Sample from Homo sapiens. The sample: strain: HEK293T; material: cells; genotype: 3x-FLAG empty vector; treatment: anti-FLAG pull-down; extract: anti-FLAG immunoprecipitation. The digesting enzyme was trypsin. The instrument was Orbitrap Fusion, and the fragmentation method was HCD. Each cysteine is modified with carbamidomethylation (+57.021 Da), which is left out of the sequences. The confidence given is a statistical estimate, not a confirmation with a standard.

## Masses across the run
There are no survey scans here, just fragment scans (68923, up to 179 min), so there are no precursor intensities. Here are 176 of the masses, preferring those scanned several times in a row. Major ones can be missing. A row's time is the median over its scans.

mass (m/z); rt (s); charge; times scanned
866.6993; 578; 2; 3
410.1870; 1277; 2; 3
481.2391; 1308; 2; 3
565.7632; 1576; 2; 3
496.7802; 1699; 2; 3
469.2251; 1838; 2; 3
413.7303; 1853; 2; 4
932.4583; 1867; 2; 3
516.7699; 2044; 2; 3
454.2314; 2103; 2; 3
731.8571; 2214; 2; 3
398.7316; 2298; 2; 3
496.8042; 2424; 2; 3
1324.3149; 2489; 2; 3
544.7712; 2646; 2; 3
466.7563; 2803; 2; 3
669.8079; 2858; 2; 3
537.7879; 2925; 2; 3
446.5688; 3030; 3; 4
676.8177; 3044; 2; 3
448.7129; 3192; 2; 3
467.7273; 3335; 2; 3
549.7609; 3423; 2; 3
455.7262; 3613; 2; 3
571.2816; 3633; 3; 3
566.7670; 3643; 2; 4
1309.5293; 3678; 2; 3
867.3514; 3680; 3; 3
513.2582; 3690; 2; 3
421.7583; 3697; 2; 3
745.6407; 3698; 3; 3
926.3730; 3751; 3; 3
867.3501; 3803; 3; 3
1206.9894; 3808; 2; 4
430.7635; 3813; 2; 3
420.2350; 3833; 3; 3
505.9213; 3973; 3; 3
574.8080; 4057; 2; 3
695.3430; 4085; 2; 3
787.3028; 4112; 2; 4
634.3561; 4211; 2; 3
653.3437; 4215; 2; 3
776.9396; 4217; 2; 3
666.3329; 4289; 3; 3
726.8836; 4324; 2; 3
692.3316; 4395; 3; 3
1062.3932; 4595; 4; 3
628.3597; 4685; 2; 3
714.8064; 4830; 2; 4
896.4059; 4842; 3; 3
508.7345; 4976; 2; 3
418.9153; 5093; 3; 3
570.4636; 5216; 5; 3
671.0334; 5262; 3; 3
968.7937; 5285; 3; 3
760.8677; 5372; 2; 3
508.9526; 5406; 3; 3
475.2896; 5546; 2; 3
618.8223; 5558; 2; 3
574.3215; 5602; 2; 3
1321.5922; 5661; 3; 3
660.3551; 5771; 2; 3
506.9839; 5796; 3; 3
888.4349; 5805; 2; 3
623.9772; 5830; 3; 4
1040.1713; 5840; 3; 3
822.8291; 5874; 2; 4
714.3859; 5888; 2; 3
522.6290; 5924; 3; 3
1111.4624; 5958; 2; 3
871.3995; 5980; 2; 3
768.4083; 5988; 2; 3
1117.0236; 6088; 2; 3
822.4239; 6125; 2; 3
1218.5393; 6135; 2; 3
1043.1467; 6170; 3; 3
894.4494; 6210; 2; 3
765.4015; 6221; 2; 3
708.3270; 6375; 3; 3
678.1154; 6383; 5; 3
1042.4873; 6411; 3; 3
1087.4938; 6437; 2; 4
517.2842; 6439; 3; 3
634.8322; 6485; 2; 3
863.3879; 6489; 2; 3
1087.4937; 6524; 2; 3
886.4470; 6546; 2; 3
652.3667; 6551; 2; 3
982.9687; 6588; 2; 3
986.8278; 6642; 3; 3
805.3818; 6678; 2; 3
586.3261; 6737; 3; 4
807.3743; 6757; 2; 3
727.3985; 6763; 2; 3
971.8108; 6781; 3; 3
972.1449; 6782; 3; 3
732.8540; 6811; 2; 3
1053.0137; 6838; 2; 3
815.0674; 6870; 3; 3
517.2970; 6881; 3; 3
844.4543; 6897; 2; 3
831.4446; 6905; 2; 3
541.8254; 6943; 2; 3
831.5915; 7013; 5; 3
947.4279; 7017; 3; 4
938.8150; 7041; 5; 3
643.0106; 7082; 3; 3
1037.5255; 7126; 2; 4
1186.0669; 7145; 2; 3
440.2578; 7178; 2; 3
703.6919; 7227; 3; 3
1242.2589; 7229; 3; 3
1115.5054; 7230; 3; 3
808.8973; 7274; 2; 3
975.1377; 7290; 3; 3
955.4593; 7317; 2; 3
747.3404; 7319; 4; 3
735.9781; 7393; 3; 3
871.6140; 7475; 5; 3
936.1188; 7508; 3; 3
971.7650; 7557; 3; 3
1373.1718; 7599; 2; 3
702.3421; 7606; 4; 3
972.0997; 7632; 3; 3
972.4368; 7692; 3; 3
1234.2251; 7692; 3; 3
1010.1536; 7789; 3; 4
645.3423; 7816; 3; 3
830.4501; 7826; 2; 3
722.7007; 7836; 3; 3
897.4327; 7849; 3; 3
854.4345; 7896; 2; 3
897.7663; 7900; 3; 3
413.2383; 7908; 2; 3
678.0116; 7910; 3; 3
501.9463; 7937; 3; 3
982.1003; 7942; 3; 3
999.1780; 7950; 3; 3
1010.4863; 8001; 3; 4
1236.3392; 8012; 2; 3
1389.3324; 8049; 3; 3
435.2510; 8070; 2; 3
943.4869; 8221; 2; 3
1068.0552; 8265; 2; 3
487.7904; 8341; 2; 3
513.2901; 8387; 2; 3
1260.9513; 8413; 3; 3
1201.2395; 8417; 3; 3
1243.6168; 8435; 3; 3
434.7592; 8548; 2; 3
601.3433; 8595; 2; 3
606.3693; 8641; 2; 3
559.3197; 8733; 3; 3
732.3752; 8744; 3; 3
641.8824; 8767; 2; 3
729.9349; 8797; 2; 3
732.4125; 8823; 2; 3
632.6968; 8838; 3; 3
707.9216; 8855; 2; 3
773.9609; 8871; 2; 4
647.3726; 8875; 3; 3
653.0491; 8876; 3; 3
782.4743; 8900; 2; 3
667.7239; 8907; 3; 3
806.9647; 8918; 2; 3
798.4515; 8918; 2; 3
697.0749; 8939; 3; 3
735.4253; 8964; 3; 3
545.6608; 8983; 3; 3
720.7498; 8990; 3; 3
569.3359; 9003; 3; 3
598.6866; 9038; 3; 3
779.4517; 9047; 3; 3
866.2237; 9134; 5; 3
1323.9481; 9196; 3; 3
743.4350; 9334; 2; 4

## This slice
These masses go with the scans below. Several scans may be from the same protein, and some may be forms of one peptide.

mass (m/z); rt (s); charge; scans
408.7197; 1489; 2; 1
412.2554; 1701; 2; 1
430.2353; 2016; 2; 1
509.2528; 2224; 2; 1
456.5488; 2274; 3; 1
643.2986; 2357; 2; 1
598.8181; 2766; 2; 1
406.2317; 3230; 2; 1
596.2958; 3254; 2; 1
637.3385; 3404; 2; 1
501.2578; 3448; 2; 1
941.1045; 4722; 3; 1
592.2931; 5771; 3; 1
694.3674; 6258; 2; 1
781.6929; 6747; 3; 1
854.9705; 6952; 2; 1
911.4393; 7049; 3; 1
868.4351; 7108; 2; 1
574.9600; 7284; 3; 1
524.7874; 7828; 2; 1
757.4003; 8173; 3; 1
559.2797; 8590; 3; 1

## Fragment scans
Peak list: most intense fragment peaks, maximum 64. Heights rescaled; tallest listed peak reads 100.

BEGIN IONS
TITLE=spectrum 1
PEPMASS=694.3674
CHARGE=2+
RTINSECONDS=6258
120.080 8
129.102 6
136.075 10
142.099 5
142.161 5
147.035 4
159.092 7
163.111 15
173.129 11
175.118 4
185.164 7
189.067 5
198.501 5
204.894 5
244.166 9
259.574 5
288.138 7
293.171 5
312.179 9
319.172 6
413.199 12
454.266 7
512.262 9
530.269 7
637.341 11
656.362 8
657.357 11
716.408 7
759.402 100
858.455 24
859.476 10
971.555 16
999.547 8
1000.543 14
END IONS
Peaks accounted for: 175.118 [y1]; 189.067 [b2]; 288.138 [b3]; 512.262 [b5-18]; 530.269 [b5]; 759.402 [y7]; 858.455 [y8]; 971.555 [y9]
Suggested sequence: GMVELVPASDTLR, high
Protein: Phosphatidylinositol 4-phosphate 3-kinase C2 domain-containing subunit alpha (PIK3C2A, O00443)

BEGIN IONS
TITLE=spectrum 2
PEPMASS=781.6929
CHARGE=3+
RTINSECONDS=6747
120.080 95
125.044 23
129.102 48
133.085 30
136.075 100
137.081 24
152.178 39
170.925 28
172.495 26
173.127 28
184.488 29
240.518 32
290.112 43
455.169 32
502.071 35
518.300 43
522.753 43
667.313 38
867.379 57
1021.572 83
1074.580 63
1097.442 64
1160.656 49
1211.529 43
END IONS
Peaks accounted for: no assignments
Suggested sequence: no reliable match

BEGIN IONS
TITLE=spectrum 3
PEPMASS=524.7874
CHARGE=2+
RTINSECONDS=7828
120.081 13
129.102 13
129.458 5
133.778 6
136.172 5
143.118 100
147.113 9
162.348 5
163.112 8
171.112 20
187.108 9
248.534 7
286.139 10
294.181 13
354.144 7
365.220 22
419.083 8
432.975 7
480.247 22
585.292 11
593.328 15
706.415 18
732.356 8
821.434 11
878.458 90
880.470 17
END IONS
Peaks accounted for: 120.081 [immonium F]; 129.102 [y1-18]; 143.118 [a2]; 147.113 [y1]; 171.112 [b2]; 286.139 [GDL internal]; 294.181 [y2]; 365.220 [y3]; 480.247 [y4]; 593.328 [y5]; 706.415 [y6]; 821.434 [y7]; 878.458 [y8]
Suggested sequence: AVGDLLDAFK, high
Protein: Eukaryotic translation initiation factor 4 gamma 1 (EIF4G1, Q04637)

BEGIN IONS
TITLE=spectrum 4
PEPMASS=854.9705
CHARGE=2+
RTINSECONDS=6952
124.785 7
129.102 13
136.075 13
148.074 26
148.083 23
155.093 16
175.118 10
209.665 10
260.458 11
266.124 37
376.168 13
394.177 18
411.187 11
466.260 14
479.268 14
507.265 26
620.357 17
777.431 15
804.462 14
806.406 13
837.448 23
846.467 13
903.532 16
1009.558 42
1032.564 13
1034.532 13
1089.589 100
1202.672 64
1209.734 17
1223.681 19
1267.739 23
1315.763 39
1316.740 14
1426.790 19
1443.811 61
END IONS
Peaks accounted for: 175.118 [y1]; 266.124 [b2]; 376.168 [b3-18]; 394.177 [b3]; 479.268 [a4]; 507.265 [b4]; 620.357 [b5]; 777.431 [y14-18^2+]; 804.462 [y7]; 806.406 [b7]; 846.467 [precursor-17^2+]; 903.532 [y8]; 1032.564 [y9]; 1089.589 [y10]; 1202.672 [y11]; 1315.763 [y12]; 1426.790 [y13-17]; 1443.811 [y13]
Suggested sequence: HQQLLGEVLTQLSSR, high
Protein: Cullin-1 (CUL1, Q13616)

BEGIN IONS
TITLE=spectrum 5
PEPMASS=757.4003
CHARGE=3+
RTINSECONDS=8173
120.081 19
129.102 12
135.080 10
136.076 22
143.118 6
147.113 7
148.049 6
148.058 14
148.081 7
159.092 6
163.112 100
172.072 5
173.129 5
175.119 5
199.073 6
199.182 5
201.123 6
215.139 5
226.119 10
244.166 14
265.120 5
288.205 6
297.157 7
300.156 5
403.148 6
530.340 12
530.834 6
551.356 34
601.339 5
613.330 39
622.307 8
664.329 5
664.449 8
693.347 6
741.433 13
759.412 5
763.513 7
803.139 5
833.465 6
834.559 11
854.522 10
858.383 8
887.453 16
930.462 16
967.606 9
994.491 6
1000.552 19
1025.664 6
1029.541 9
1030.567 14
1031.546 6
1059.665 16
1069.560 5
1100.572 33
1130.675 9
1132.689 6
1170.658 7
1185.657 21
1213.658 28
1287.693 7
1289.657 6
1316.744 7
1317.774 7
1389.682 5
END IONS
Peaks accounted for: no assignments
Suggested sequence: no confident match

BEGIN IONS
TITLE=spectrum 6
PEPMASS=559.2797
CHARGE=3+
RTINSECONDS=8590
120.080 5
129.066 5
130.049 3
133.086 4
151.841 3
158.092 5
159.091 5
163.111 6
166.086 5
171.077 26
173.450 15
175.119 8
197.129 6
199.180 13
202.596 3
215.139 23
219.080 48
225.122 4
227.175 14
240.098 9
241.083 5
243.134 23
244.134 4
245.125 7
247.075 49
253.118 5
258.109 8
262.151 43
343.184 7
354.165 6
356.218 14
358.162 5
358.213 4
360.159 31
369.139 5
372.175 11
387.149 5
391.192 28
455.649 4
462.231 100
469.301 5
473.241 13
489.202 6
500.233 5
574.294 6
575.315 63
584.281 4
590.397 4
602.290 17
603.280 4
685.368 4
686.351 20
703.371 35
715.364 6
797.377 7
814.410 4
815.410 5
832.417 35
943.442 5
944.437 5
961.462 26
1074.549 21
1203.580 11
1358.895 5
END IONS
Peaks accounted for: 158.092 [y1-17]; 175.119 [y1]; 199.180 [LL-28 internal]; 215.139 [LE-28 internal]; 219.080 [a2]; 225.122 [LE-18 internal]; 227.175 [LL internal]; 240.098 [EQ-18 internal]; 243.134 [LE internal]; 245.125 [y2-17]; 247.075 [b2]; 258.109 [EQ internal]; 262.151 [y2]; 343.184 [y6-18^2+]; 354.165 [ELE-18 internal]; 356.218 [LLE internal]; 358.213 [MLL internal]; 360.159 [b3]; 369.139 [EEQ-18 internal]; 372.175 [ELE internal]; 387.149 [EEQ internal]; 391.192 [y3]; 462.231 [y4]; 469.301 [LLEL internal]; 473.241 [b4]; 500.233 [LEEQ internal]; 574.294 [a5]; 575.315 [y5]; 584.281 [b5-18]; 602.290 [b5]; 685.368 [y6-18]; 686.351 [y6-17]; 703.371 [y6]; 715.364 [b6]; 814.410 [y7-18]; 832.417 [y7]; 943.442 [y8-18]; 944.437 [y8-17]; 961.462 [y8]; 1074.549 [y9]; 1203.580 [y10]
Suggested sequence: DMLLELEEQLAESR, high
Protein: Leucine-rich repeat flightless-interacting protein 1 (LRRFIP1, Q32MZ4)

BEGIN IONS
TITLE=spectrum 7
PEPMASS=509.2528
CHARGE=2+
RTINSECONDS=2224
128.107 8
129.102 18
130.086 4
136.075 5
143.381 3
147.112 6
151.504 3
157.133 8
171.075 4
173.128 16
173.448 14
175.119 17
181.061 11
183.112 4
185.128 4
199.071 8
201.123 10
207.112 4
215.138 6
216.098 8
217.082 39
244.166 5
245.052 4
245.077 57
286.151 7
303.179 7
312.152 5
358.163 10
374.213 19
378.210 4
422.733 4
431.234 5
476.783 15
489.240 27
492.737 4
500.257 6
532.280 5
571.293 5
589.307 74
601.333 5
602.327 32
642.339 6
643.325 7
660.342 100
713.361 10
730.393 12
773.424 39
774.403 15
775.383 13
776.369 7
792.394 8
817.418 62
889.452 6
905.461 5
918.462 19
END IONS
Peaks accounted for: 157.133 [LA-28 internal]; 175.119 [y1]; 185.128 [LA internal]; 217.082 [a2]; 245.077 [b2]; 286.151 [y2-17]; 303.179 [y2]; 358.163 [b3]; 378.210 [y7-18^2+]; 431.234 [y3]; 532.280 [y4]; 571.293 [y5-18]; 589.307 [y5]; 642.339 [y6-18]; 643.325 [y6-17]; 660.342 [y6]; 773.424 [y7]
Suggested sequence: DELAGTQQR, high
Protein: Kinesin light chain 4 (KLC4, Q9NSK0)

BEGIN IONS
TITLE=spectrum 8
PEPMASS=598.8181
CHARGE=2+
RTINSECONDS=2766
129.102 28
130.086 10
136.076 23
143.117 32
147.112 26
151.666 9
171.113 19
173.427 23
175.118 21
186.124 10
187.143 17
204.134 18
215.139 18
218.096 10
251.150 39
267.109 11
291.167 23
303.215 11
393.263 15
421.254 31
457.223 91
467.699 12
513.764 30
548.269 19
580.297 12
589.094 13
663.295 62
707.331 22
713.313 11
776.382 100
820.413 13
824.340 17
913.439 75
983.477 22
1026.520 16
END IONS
Peaks accounted for: 129.102 [y1-18]; 130.086 [y1-17]; 143.117 [a2]; 147.112 [y1]; 171.113 [b2]; 186.124 [y2-18]; 204.134 [y2]; 251.150 [IH internal]; 291.167 [y3]; 393.263 [a4]; 421.254 [b4]; 457.223 [y8^2+]; 513.764 [y9^2+]; 548.269 [y5]; 663.295 [y6]; 776.382 [y7]; 913.439 [y8]; 1026.520 [y9]
Suggested sequence: AVIHIDEQSGK, high
Protein: DNA-directed RNA polymerase III subunit RPC1 (POLR3A, O14802)

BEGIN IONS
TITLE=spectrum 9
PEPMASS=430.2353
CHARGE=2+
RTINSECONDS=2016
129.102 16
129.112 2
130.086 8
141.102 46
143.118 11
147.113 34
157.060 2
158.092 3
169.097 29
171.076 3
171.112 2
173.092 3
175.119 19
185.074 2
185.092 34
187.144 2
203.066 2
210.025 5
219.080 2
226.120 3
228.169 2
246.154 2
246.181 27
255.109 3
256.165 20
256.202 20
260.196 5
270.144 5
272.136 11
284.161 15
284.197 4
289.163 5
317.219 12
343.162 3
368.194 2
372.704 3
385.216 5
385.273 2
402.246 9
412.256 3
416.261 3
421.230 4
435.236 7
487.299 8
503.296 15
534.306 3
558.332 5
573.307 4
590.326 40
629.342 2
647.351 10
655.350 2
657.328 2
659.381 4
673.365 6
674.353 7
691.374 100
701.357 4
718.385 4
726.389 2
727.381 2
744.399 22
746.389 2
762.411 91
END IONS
Peaks accounted for: 129.112 [immonium R]; 141.102 [a2]; 158.092 [y1-17]; 169.097 [b2]; 173.092 [AT internal]; 175.119 [y1]; 270.144 [b3]; 272.136 [y2-17]; 289.163 [y2]; 372.704 [y7-18^2+]; 385.216 [y3-17]; 402.246 [y3]; 421.230 [precursor-18^2+]; 503.296 [y4]; 590.326 [y5]; 673.365 [y6-18]; 674.353 [y6-17]; 691.374 [y6]; 744.399 [y7-18]; 762.411 [y7]
Suggested sequence: PATSTLNR, high
Protein: Eukaryotic translation initiation factor 4 gamma 1 (EIF4G1, Q04637)

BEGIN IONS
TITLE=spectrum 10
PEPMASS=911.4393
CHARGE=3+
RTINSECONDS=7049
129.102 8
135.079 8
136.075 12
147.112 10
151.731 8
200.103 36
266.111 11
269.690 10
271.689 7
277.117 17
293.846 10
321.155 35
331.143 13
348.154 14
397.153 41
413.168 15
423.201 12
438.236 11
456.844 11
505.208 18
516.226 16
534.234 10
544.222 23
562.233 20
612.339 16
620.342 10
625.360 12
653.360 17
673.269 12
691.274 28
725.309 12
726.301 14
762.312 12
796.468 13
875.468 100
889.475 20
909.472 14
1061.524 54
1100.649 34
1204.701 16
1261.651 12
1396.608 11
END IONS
Peaks accounted for: 129.102 [y1-18]; 147.112 [y1]; 200.103 [b2]; 331.143 [b3]; 438.236 [y8^2+]; 620.342 [y5]; 875.468 [y8]; 1061.524 [y10]; 1261.651 [y12]
Suggested sequence: AQMEPGSAVGALCAQSIGEPGTQMTLK, fairly high
Protein: DNA-directed RNA polymerase III subunit RPC1 (POLR3A, O14802)

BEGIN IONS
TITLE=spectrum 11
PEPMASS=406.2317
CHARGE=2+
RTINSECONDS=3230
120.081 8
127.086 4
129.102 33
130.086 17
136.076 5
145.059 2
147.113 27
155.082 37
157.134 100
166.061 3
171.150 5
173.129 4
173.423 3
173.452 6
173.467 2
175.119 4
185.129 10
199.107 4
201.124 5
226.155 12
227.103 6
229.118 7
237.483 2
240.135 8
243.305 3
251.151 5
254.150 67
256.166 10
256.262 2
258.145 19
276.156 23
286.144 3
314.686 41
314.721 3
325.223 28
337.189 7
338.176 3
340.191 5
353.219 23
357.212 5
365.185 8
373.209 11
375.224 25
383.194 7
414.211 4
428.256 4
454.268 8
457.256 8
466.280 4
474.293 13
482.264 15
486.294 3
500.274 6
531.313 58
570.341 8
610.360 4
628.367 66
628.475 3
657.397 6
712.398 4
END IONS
Peaks accounted for: 129.102 [y1-18]; 130.086 [y1-17]; 147.113 [y1]; 258.145 [y2-18]; 276.156 [y2]; 373.209 [y3]; 486.294 [y4]
Suggested sequence: VPELPEK, medium; PEVLPEK, very low
More than one sequence is compatible with the scan.
Protein: Zinc finger CCCH domain-containing protein 13 (ZC3H13, Q5T200) (or a close relative), if the peptide is right
Probable co-eluting peptide: AIPGVVEK, charge 2, m/z 406.75; its peaks: 185.129 [b2]; 375.224 [y3]; 474.293 [y4]; 531.313 [y5]; 628.367 [y6]

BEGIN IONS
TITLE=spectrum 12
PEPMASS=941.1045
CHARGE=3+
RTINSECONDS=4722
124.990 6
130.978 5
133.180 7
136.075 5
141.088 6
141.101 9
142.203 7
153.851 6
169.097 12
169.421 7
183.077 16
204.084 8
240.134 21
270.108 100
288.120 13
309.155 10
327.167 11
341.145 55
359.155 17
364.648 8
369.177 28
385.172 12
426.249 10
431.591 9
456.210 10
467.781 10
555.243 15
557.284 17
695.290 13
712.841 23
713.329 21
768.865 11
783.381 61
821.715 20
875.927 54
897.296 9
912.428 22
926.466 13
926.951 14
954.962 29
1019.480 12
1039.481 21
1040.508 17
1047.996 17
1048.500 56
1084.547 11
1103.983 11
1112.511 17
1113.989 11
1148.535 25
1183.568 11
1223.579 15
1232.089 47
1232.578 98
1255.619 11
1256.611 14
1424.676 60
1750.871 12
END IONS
Peaks accounted for: 169.097 [AP internal]; 183.077 [b2-18]; 240.134 [APA internal]; 270.108 [b3-18]; 288.120 [b3]; 309.155 [PTQ-18 internal]; 327.167 [PTQ internal]; 341.145 [b4-18]; 359.155 [b4]; 369.177 [PAAE internal]; 385.172 [EGTP internal]; 426.249 [y4]; 456.210 [b5]; 555.243 [PAAEGE internal]; 557.284 [y5]; 712.841 [y13^2+]; 783.381 [y7]; 875.927 [y16^2+]; 912.428 [y8]; 926.466 [y17^2+]; 954.962 [y18^2+]; 1019.480 [y19^2+]; 1039.481 [y20-17^2+]; 1040.508 [y9]; 1047.996 [y20^2+]; 1103.983 [y21-17^2+]; 1112.511 [y21^2+]; 1183.568 [y23^2+]; 1223.579 [y24-17^2+]; 1232.089 [y24^2+]; 1256.611 [y11]; 1424.676 [y13]; 1750.871 [y16]
Suggested sequence: [Acetyl]-SASAPAAEGEGTPTQPASEKEPEMPGPR, high
Protein: Protein DEK (DEK, P35659)

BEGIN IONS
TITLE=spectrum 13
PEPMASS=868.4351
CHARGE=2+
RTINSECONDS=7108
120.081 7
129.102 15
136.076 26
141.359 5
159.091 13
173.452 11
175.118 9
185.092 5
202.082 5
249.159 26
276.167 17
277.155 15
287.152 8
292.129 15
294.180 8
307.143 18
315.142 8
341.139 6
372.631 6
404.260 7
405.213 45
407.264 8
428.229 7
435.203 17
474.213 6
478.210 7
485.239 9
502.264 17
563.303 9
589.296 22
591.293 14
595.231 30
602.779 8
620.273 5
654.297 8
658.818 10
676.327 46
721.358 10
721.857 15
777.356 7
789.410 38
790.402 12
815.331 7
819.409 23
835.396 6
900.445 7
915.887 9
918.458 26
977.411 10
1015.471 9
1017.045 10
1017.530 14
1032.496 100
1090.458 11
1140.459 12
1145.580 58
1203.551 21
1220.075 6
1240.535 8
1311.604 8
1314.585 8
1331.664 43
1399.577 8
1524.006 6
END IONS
Peaks accounted for: 136.076 [immonium Y]; 159.091 [immonium W]; 175.118 [y1]; 185.092 [SP internal]; 249.159 [a2]; 276.167 [y2]; 277.155 [b2]; 292.129 [YQ internal]; 405.213 [b3]; 428.229 [QWI internal]; 478.210 [YQW internal]; 485.239 [y4-17]; 502.264 [y4]; 589.296 [y5]; 591.293 [b4]; 676.327 [y6]; 721.358 [y12-18^2+]; 721.857 [y12-18^2+ isotope]; 789.410 [y7]; 900.445 [y8-18]; 918.458 [y8]; 1015.471 [y9-17]; 1032.496 [y9]; 1145.580 [y10]; 1331.664 [b11]
Suggested sequence: IYQWINELSSPETR, high
Protein: CCR4-NOT transcription complex subunit 9 (CNOT9, Q92600)

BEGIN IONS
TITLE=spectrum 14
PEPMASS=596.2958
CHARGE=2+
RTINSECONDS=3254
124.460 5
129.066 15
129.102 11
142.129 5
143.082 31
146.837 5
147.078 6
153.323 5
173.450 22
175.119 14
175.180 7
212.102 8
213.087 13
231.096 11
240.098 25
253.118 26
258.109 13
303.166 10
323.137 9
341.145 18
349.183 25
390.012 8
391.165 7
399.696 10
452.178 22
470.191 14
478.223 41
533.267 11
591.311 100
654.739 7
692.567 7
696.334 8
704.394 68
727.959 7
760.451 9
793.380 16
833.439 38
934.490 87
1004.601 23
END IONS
Peaks accounted for: 175.119 [y1]; 213.087 [TE-18 internal]; 231.096 [TE internal]; 240.098 [b2-18]; 258.109 [b2]; 341.145 [b3-18]; 349.183 [y3]; 470.191 [b4-18]; 478.223 [y4]; 591.311 [y5]; 704.394 [y6]; 833.439 [y7]; 934.490 [y8]
Suggested sequence: EQTEILESSR, high
Protein: Zinc finger CCCH domain-containing protein 13 (ZC3H13, Q5T200)

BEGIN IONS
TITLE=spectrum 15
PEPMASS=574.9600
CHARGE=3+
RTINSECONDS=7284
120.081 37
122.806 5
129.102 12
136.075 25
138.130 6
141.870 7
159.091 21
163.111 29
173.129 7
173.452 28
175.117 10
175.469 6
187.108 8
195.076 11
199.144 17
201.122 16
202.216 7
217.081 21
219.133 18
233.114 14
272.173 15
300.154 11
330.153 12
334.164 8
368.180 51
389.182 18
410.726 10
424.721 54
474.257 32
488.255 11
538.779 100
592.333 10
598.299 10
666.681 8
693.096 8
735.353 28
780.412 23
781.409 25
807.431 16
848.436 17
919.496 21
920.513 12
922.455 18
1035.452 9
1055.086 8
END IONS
Peaks accounted for: 233.114 [y2]; 300.154 [VEA internal]; 334.164 [y3]; 368.180 [b7^2+]; 424.721 [b8^2+]; 474.257 [b9^2+]; 538.779 [b10^2+]; 598.299 [b6]; 735.353 [b7]; 848.436 [b8]
Suggested sequence: DRPSAAHIVEALETDV, fairly high
Protein: Lymphokine-activated killer T-cell-originated protein kinase (PBK, Q96KB5)

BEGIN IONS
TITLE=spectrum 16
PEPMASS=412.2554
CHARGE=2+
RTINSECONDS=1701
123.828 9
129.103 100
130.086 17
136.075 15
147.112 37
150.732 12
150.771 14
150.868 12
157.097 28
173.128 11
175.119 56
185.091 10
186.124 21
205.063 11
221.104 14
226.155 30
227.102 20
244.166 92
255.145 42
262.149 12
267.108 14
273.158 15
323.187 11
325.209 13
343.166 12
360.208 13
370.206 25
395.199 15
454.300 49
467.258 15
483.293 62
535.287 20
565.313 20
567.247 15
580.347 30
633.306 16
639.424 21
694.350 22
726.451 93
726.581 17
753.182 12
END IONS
Peaks accounted for: 129.103 [y1-18]; 130.086 [y1-17]; 147.112 [y1]; 157.097 [a2]; 185.091 [b2]; 226.155 [y2-18]; 244.166 [y2]; 370.206 [b4]; 454.300 [y4]; 467.258 [b5]; 580.347 [b6]; 639.424 [y6]; 726.451 [y7]
Suggested sequence: PSGKPLPK, high
Protein: Protein DEK (DEK, P35659)

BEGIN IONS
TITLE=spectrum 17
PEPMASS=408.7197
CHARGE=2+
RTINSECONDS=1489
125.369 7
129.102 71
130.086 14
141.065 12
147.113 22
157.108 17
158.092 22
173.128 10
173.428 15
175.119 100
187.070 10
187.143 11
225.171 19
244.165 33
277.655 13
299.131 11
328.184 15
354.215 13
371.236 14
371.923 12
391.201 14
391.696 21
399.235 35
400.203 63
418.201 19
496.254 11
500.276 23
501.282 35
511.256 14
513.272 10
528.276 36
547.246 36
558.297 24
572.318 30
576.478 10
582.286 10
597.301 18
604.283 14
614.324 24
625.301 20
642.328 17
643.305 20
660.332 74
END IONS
Peaks accounted for: 157.108 [y1-18]; 158.092 [y1-17]; 175.119 [y1]; 187.070 [EG internal]; 371.236 [a3]; 399.235 [b3]; 400.203 [precursor-17^2+]; 418.201 [y4]; 547.246 [y5]; 643.305 [y6-17]; 660.332 [y6]
Suggested sequence: RLEGEGR, fairly high; RLEGGER, very low
The order of two neighbouring residues is in doubt.
Protein: Isoform 1 of Leucine-rich repeat-containing G-protein coupled receptor 6 (LGR6, Q9HBX8-1)

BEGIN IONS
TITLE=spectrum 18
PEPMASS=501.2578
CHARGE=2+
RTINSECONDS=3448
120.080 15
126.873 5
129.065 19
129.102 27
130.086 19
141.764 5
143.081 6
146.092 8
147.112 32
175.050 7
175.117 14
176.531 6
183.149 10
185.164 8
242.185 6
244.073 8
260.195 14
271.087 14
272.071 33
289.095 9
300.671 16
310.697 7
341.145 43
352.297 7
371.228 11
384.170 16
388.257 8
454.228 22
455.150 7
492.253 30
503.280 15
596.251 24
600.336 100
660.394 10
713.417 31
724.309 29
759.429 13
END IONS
Peaks accounted for: 129.102 [y1-18]; 130.086 [y1-17]; 147.112 [y1]; 242.185 [y2-18]; 260.195 [y2]; 271.087 [b2-18]; 272.071 [b2-17]; 289.095 [b2]; 300.671 [y5^2+]; 341.145 [PDQ internal]; 371.228 [y3-17]; 384.170 [b3-18]; 388.257 [y3]; 454.228 [LPDQ internal]; 492.253 [precursor-18^2+]; 503.280 [y4]; 596.251 [b5-18]; 600.336 [y5]; 713.417 [y6]; 724.309 [b6-18]
Suggested sequence: QCLPDQLK, high
Protein: CCR4-NOT transcription complex subunit 9 (CNOT9, Q92600)

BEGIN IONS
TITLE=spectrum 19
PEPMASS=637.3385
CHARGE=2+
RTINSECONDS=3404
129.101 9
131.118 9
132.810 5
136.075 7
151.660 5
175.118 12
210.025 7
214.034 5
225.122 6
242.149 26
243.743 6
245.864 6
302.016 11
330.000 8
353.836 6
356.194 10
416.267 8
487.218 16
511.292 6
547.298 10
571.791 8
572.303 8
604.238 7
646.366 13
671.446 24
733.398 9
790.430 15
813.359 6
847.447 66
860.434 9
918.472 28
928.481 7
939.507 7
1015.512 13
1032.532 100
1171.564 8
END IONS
Peaks accounted for: 175.118 [y1]; 225.122 [b2-17]; 242.149 [b2]; 356.194 [b3]; 416.267 [y3]; 547.298 [y4]; 571.791 [y11-18^2+]; 646.366 [y5]; 733.398 [y6]; 790.430 [y7]; 847.447 [y8]; 918.472 [y9]; 1015.512 [y10-17]; 1032.532 [y10]
Suggested sequence: IQNAGGSVMIQR, high
Protein: Protein phosphatase 1B (PPM1B, O75688) (or a close relative)

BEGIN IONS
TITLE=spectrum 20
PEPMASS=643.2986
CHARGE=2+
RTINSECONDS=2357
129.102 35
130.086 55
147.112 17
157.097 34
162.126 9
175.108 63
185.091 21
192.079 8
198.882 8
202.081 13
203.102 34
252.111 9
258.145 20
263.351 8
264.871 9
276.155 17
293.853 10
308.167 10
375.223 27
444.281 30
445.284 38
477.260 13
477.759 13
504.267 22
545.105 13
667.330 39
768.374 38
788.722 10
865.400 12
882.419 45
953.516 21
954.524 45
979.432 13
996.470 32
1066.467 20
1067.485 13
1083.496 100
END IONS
Peaks accounted for: 129.102 [y1-18]; 130.086 [y1-17]; 147.112 [y1]; 175.108 [a2]; 185.091 [b2-18]; 202.081 [SN internal]; 203.102 [b2]; 258.145 [y2-18]; 276.155 [y2]; 375.223 [y3]; 504.267 [y4]; 667.330 [y5]; 768.374 [y6]; 865.400 [y7-17]; 882.419 [y7]; 979.432 [y8-17]; 996.470 [y8]; 1066.467 [y9-17]; 1083.496 [y9]
Suggested sequence: TTSNNTYEVEK, high
Protein: DNA-directed RNA polymerase III subunit RPC1 (POLR3A, O14802)

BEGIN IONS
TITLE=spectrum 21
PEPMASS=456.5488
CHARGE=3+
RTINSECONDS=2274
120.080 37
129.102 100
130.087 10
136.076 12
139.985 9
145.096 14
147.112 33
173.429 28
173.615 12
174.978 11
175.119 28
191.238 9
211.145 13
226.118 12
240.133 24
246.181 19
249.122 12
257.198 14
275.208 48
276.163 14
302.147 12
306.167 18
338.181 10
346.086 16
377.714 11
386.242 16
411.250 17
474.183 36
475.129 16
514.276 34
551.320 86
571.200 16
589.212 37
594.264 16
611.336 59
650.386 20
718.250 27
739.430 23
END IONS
Peaks accounted for: 120.080 [immonium F]; 129.102 [y1-18]; 130.087 [y1-17]; 147.112 [y1]; 226.118 [b2-18]; 257.198 [y2-18]; 275.208 [y2]; 276.163 [y4^2+]; 346.086 [DDD internal]; 386.242 [y3-18]; 474.183 [b4]; 475.129 [DDDE internal]; 551.320 [y4]; 571.200 [b5-18]; 589.212 [b5]; 650.386 [y5]; 718.250 [b6]
Suggested sequence: DKDDDEVFEKK, high
Protein: Eukaryotic translation initiation factor 4 gamma 1 (EIF4G1, Q04637)

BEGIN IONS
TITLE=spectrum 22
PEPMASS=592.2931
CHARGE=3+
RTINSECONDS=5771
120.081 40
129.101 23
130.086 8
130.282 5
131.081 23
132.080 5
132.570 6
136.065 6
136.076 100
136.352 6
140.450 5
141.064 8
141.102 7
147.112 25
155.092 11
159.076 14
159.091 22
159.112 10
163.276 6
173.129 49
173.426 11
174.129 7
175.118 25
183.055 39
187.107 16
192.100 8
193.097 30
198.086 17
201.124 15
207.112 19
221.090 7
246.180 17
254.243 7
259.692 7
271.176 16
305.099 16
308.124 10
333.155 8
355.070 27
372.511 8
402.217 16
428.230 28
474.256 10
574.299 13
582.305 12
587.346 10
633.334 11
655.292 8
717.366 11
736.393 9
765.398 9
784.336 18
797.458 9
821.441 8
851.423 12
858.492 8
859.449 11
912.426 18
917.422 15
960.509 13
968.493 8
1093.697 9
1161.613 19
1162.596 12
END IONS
Peaks accounted for: no assignments
Suggested sequence: unknown

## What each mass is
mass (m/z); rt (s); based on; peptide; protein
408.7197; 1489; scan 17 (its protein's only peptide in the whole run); RLEGEGR; LGR6 (rests on one peptide)
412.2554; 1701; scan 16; PSGKPLPK; DEK
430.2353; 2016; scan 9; PATSTLNR; EIF4G1
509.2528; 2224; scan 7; DELAGTQQR; KLC4
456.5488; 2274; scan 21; DKDDDEVFEKK; EIF4G1
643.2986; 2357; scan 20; TTSNNTYEVEK; POLR3A
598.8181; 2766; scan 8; AVIHIDEQSGK; POLR3A
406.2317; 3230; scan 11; VPELPEK (uncertain); ZC3H13 (or a close relative), if the peptide is right
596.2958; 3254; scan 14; EQTEILESSR; ZC3H13
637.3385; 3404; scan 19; IQNAGGSVMIQR; PPM1B (or a close relative)
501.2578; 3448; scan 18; QCLPDQLK; CNOT9
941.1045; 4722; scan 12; [Acetyl]-SASAPAAEGEGTPTQPASEKEPEMPGPR; DEK
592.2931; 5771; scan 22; no label; -
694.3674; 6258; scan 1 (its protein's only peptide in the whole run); GMVELVPASDTLR; PIK3C2A (rests on one peptide)
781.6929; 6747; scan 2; no label; -
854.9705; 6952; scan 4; HQQLLGEVLTQLSSR; CUL1
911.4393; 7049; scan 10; AQMEPGSAVGALCAQSIGEPGTQMTLK; POLR3A
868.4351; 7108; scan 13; IYQWINELSSPETR; CNOT9
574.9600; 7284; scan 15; DRPSAAHIVEALETDV; PBK
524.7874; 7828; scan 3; AVGDLLDAFK; EIF4G1
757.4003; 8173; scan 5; no label; -
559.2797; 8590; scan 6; DMLLELEEQLAESR; LRRFIP1

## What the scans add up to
- Scans 3, 9 and 21: 3 peptides of Eukaryotic translation initiation factor 4 gamma 1 (EIF4G1, Q04637). These scans cover residues 526-535, 854-864 and 1115-1122 of its 1599 residues.
- Scans 8, 10 and 20: 3 peptides of DNA-directed RNA polymerase III subunit RPC1 (POLR3A, O14802). These scans cover residues 1025-1051, 1210-1220 and 1246-1256 of its 1390 residues.
- Scans 12 and 16: 2 peptides of Protein DEK (DEK, P35659). These scans cover residues 2-29 and 188-195 of its 375 residues.
- Scans 13 and 18: 2 peptides of CCR4-NOT transcription complex subunit 9 (CNOT9, Q92600). These scans cover residues 22-35 and 251-258 of its 299 residues.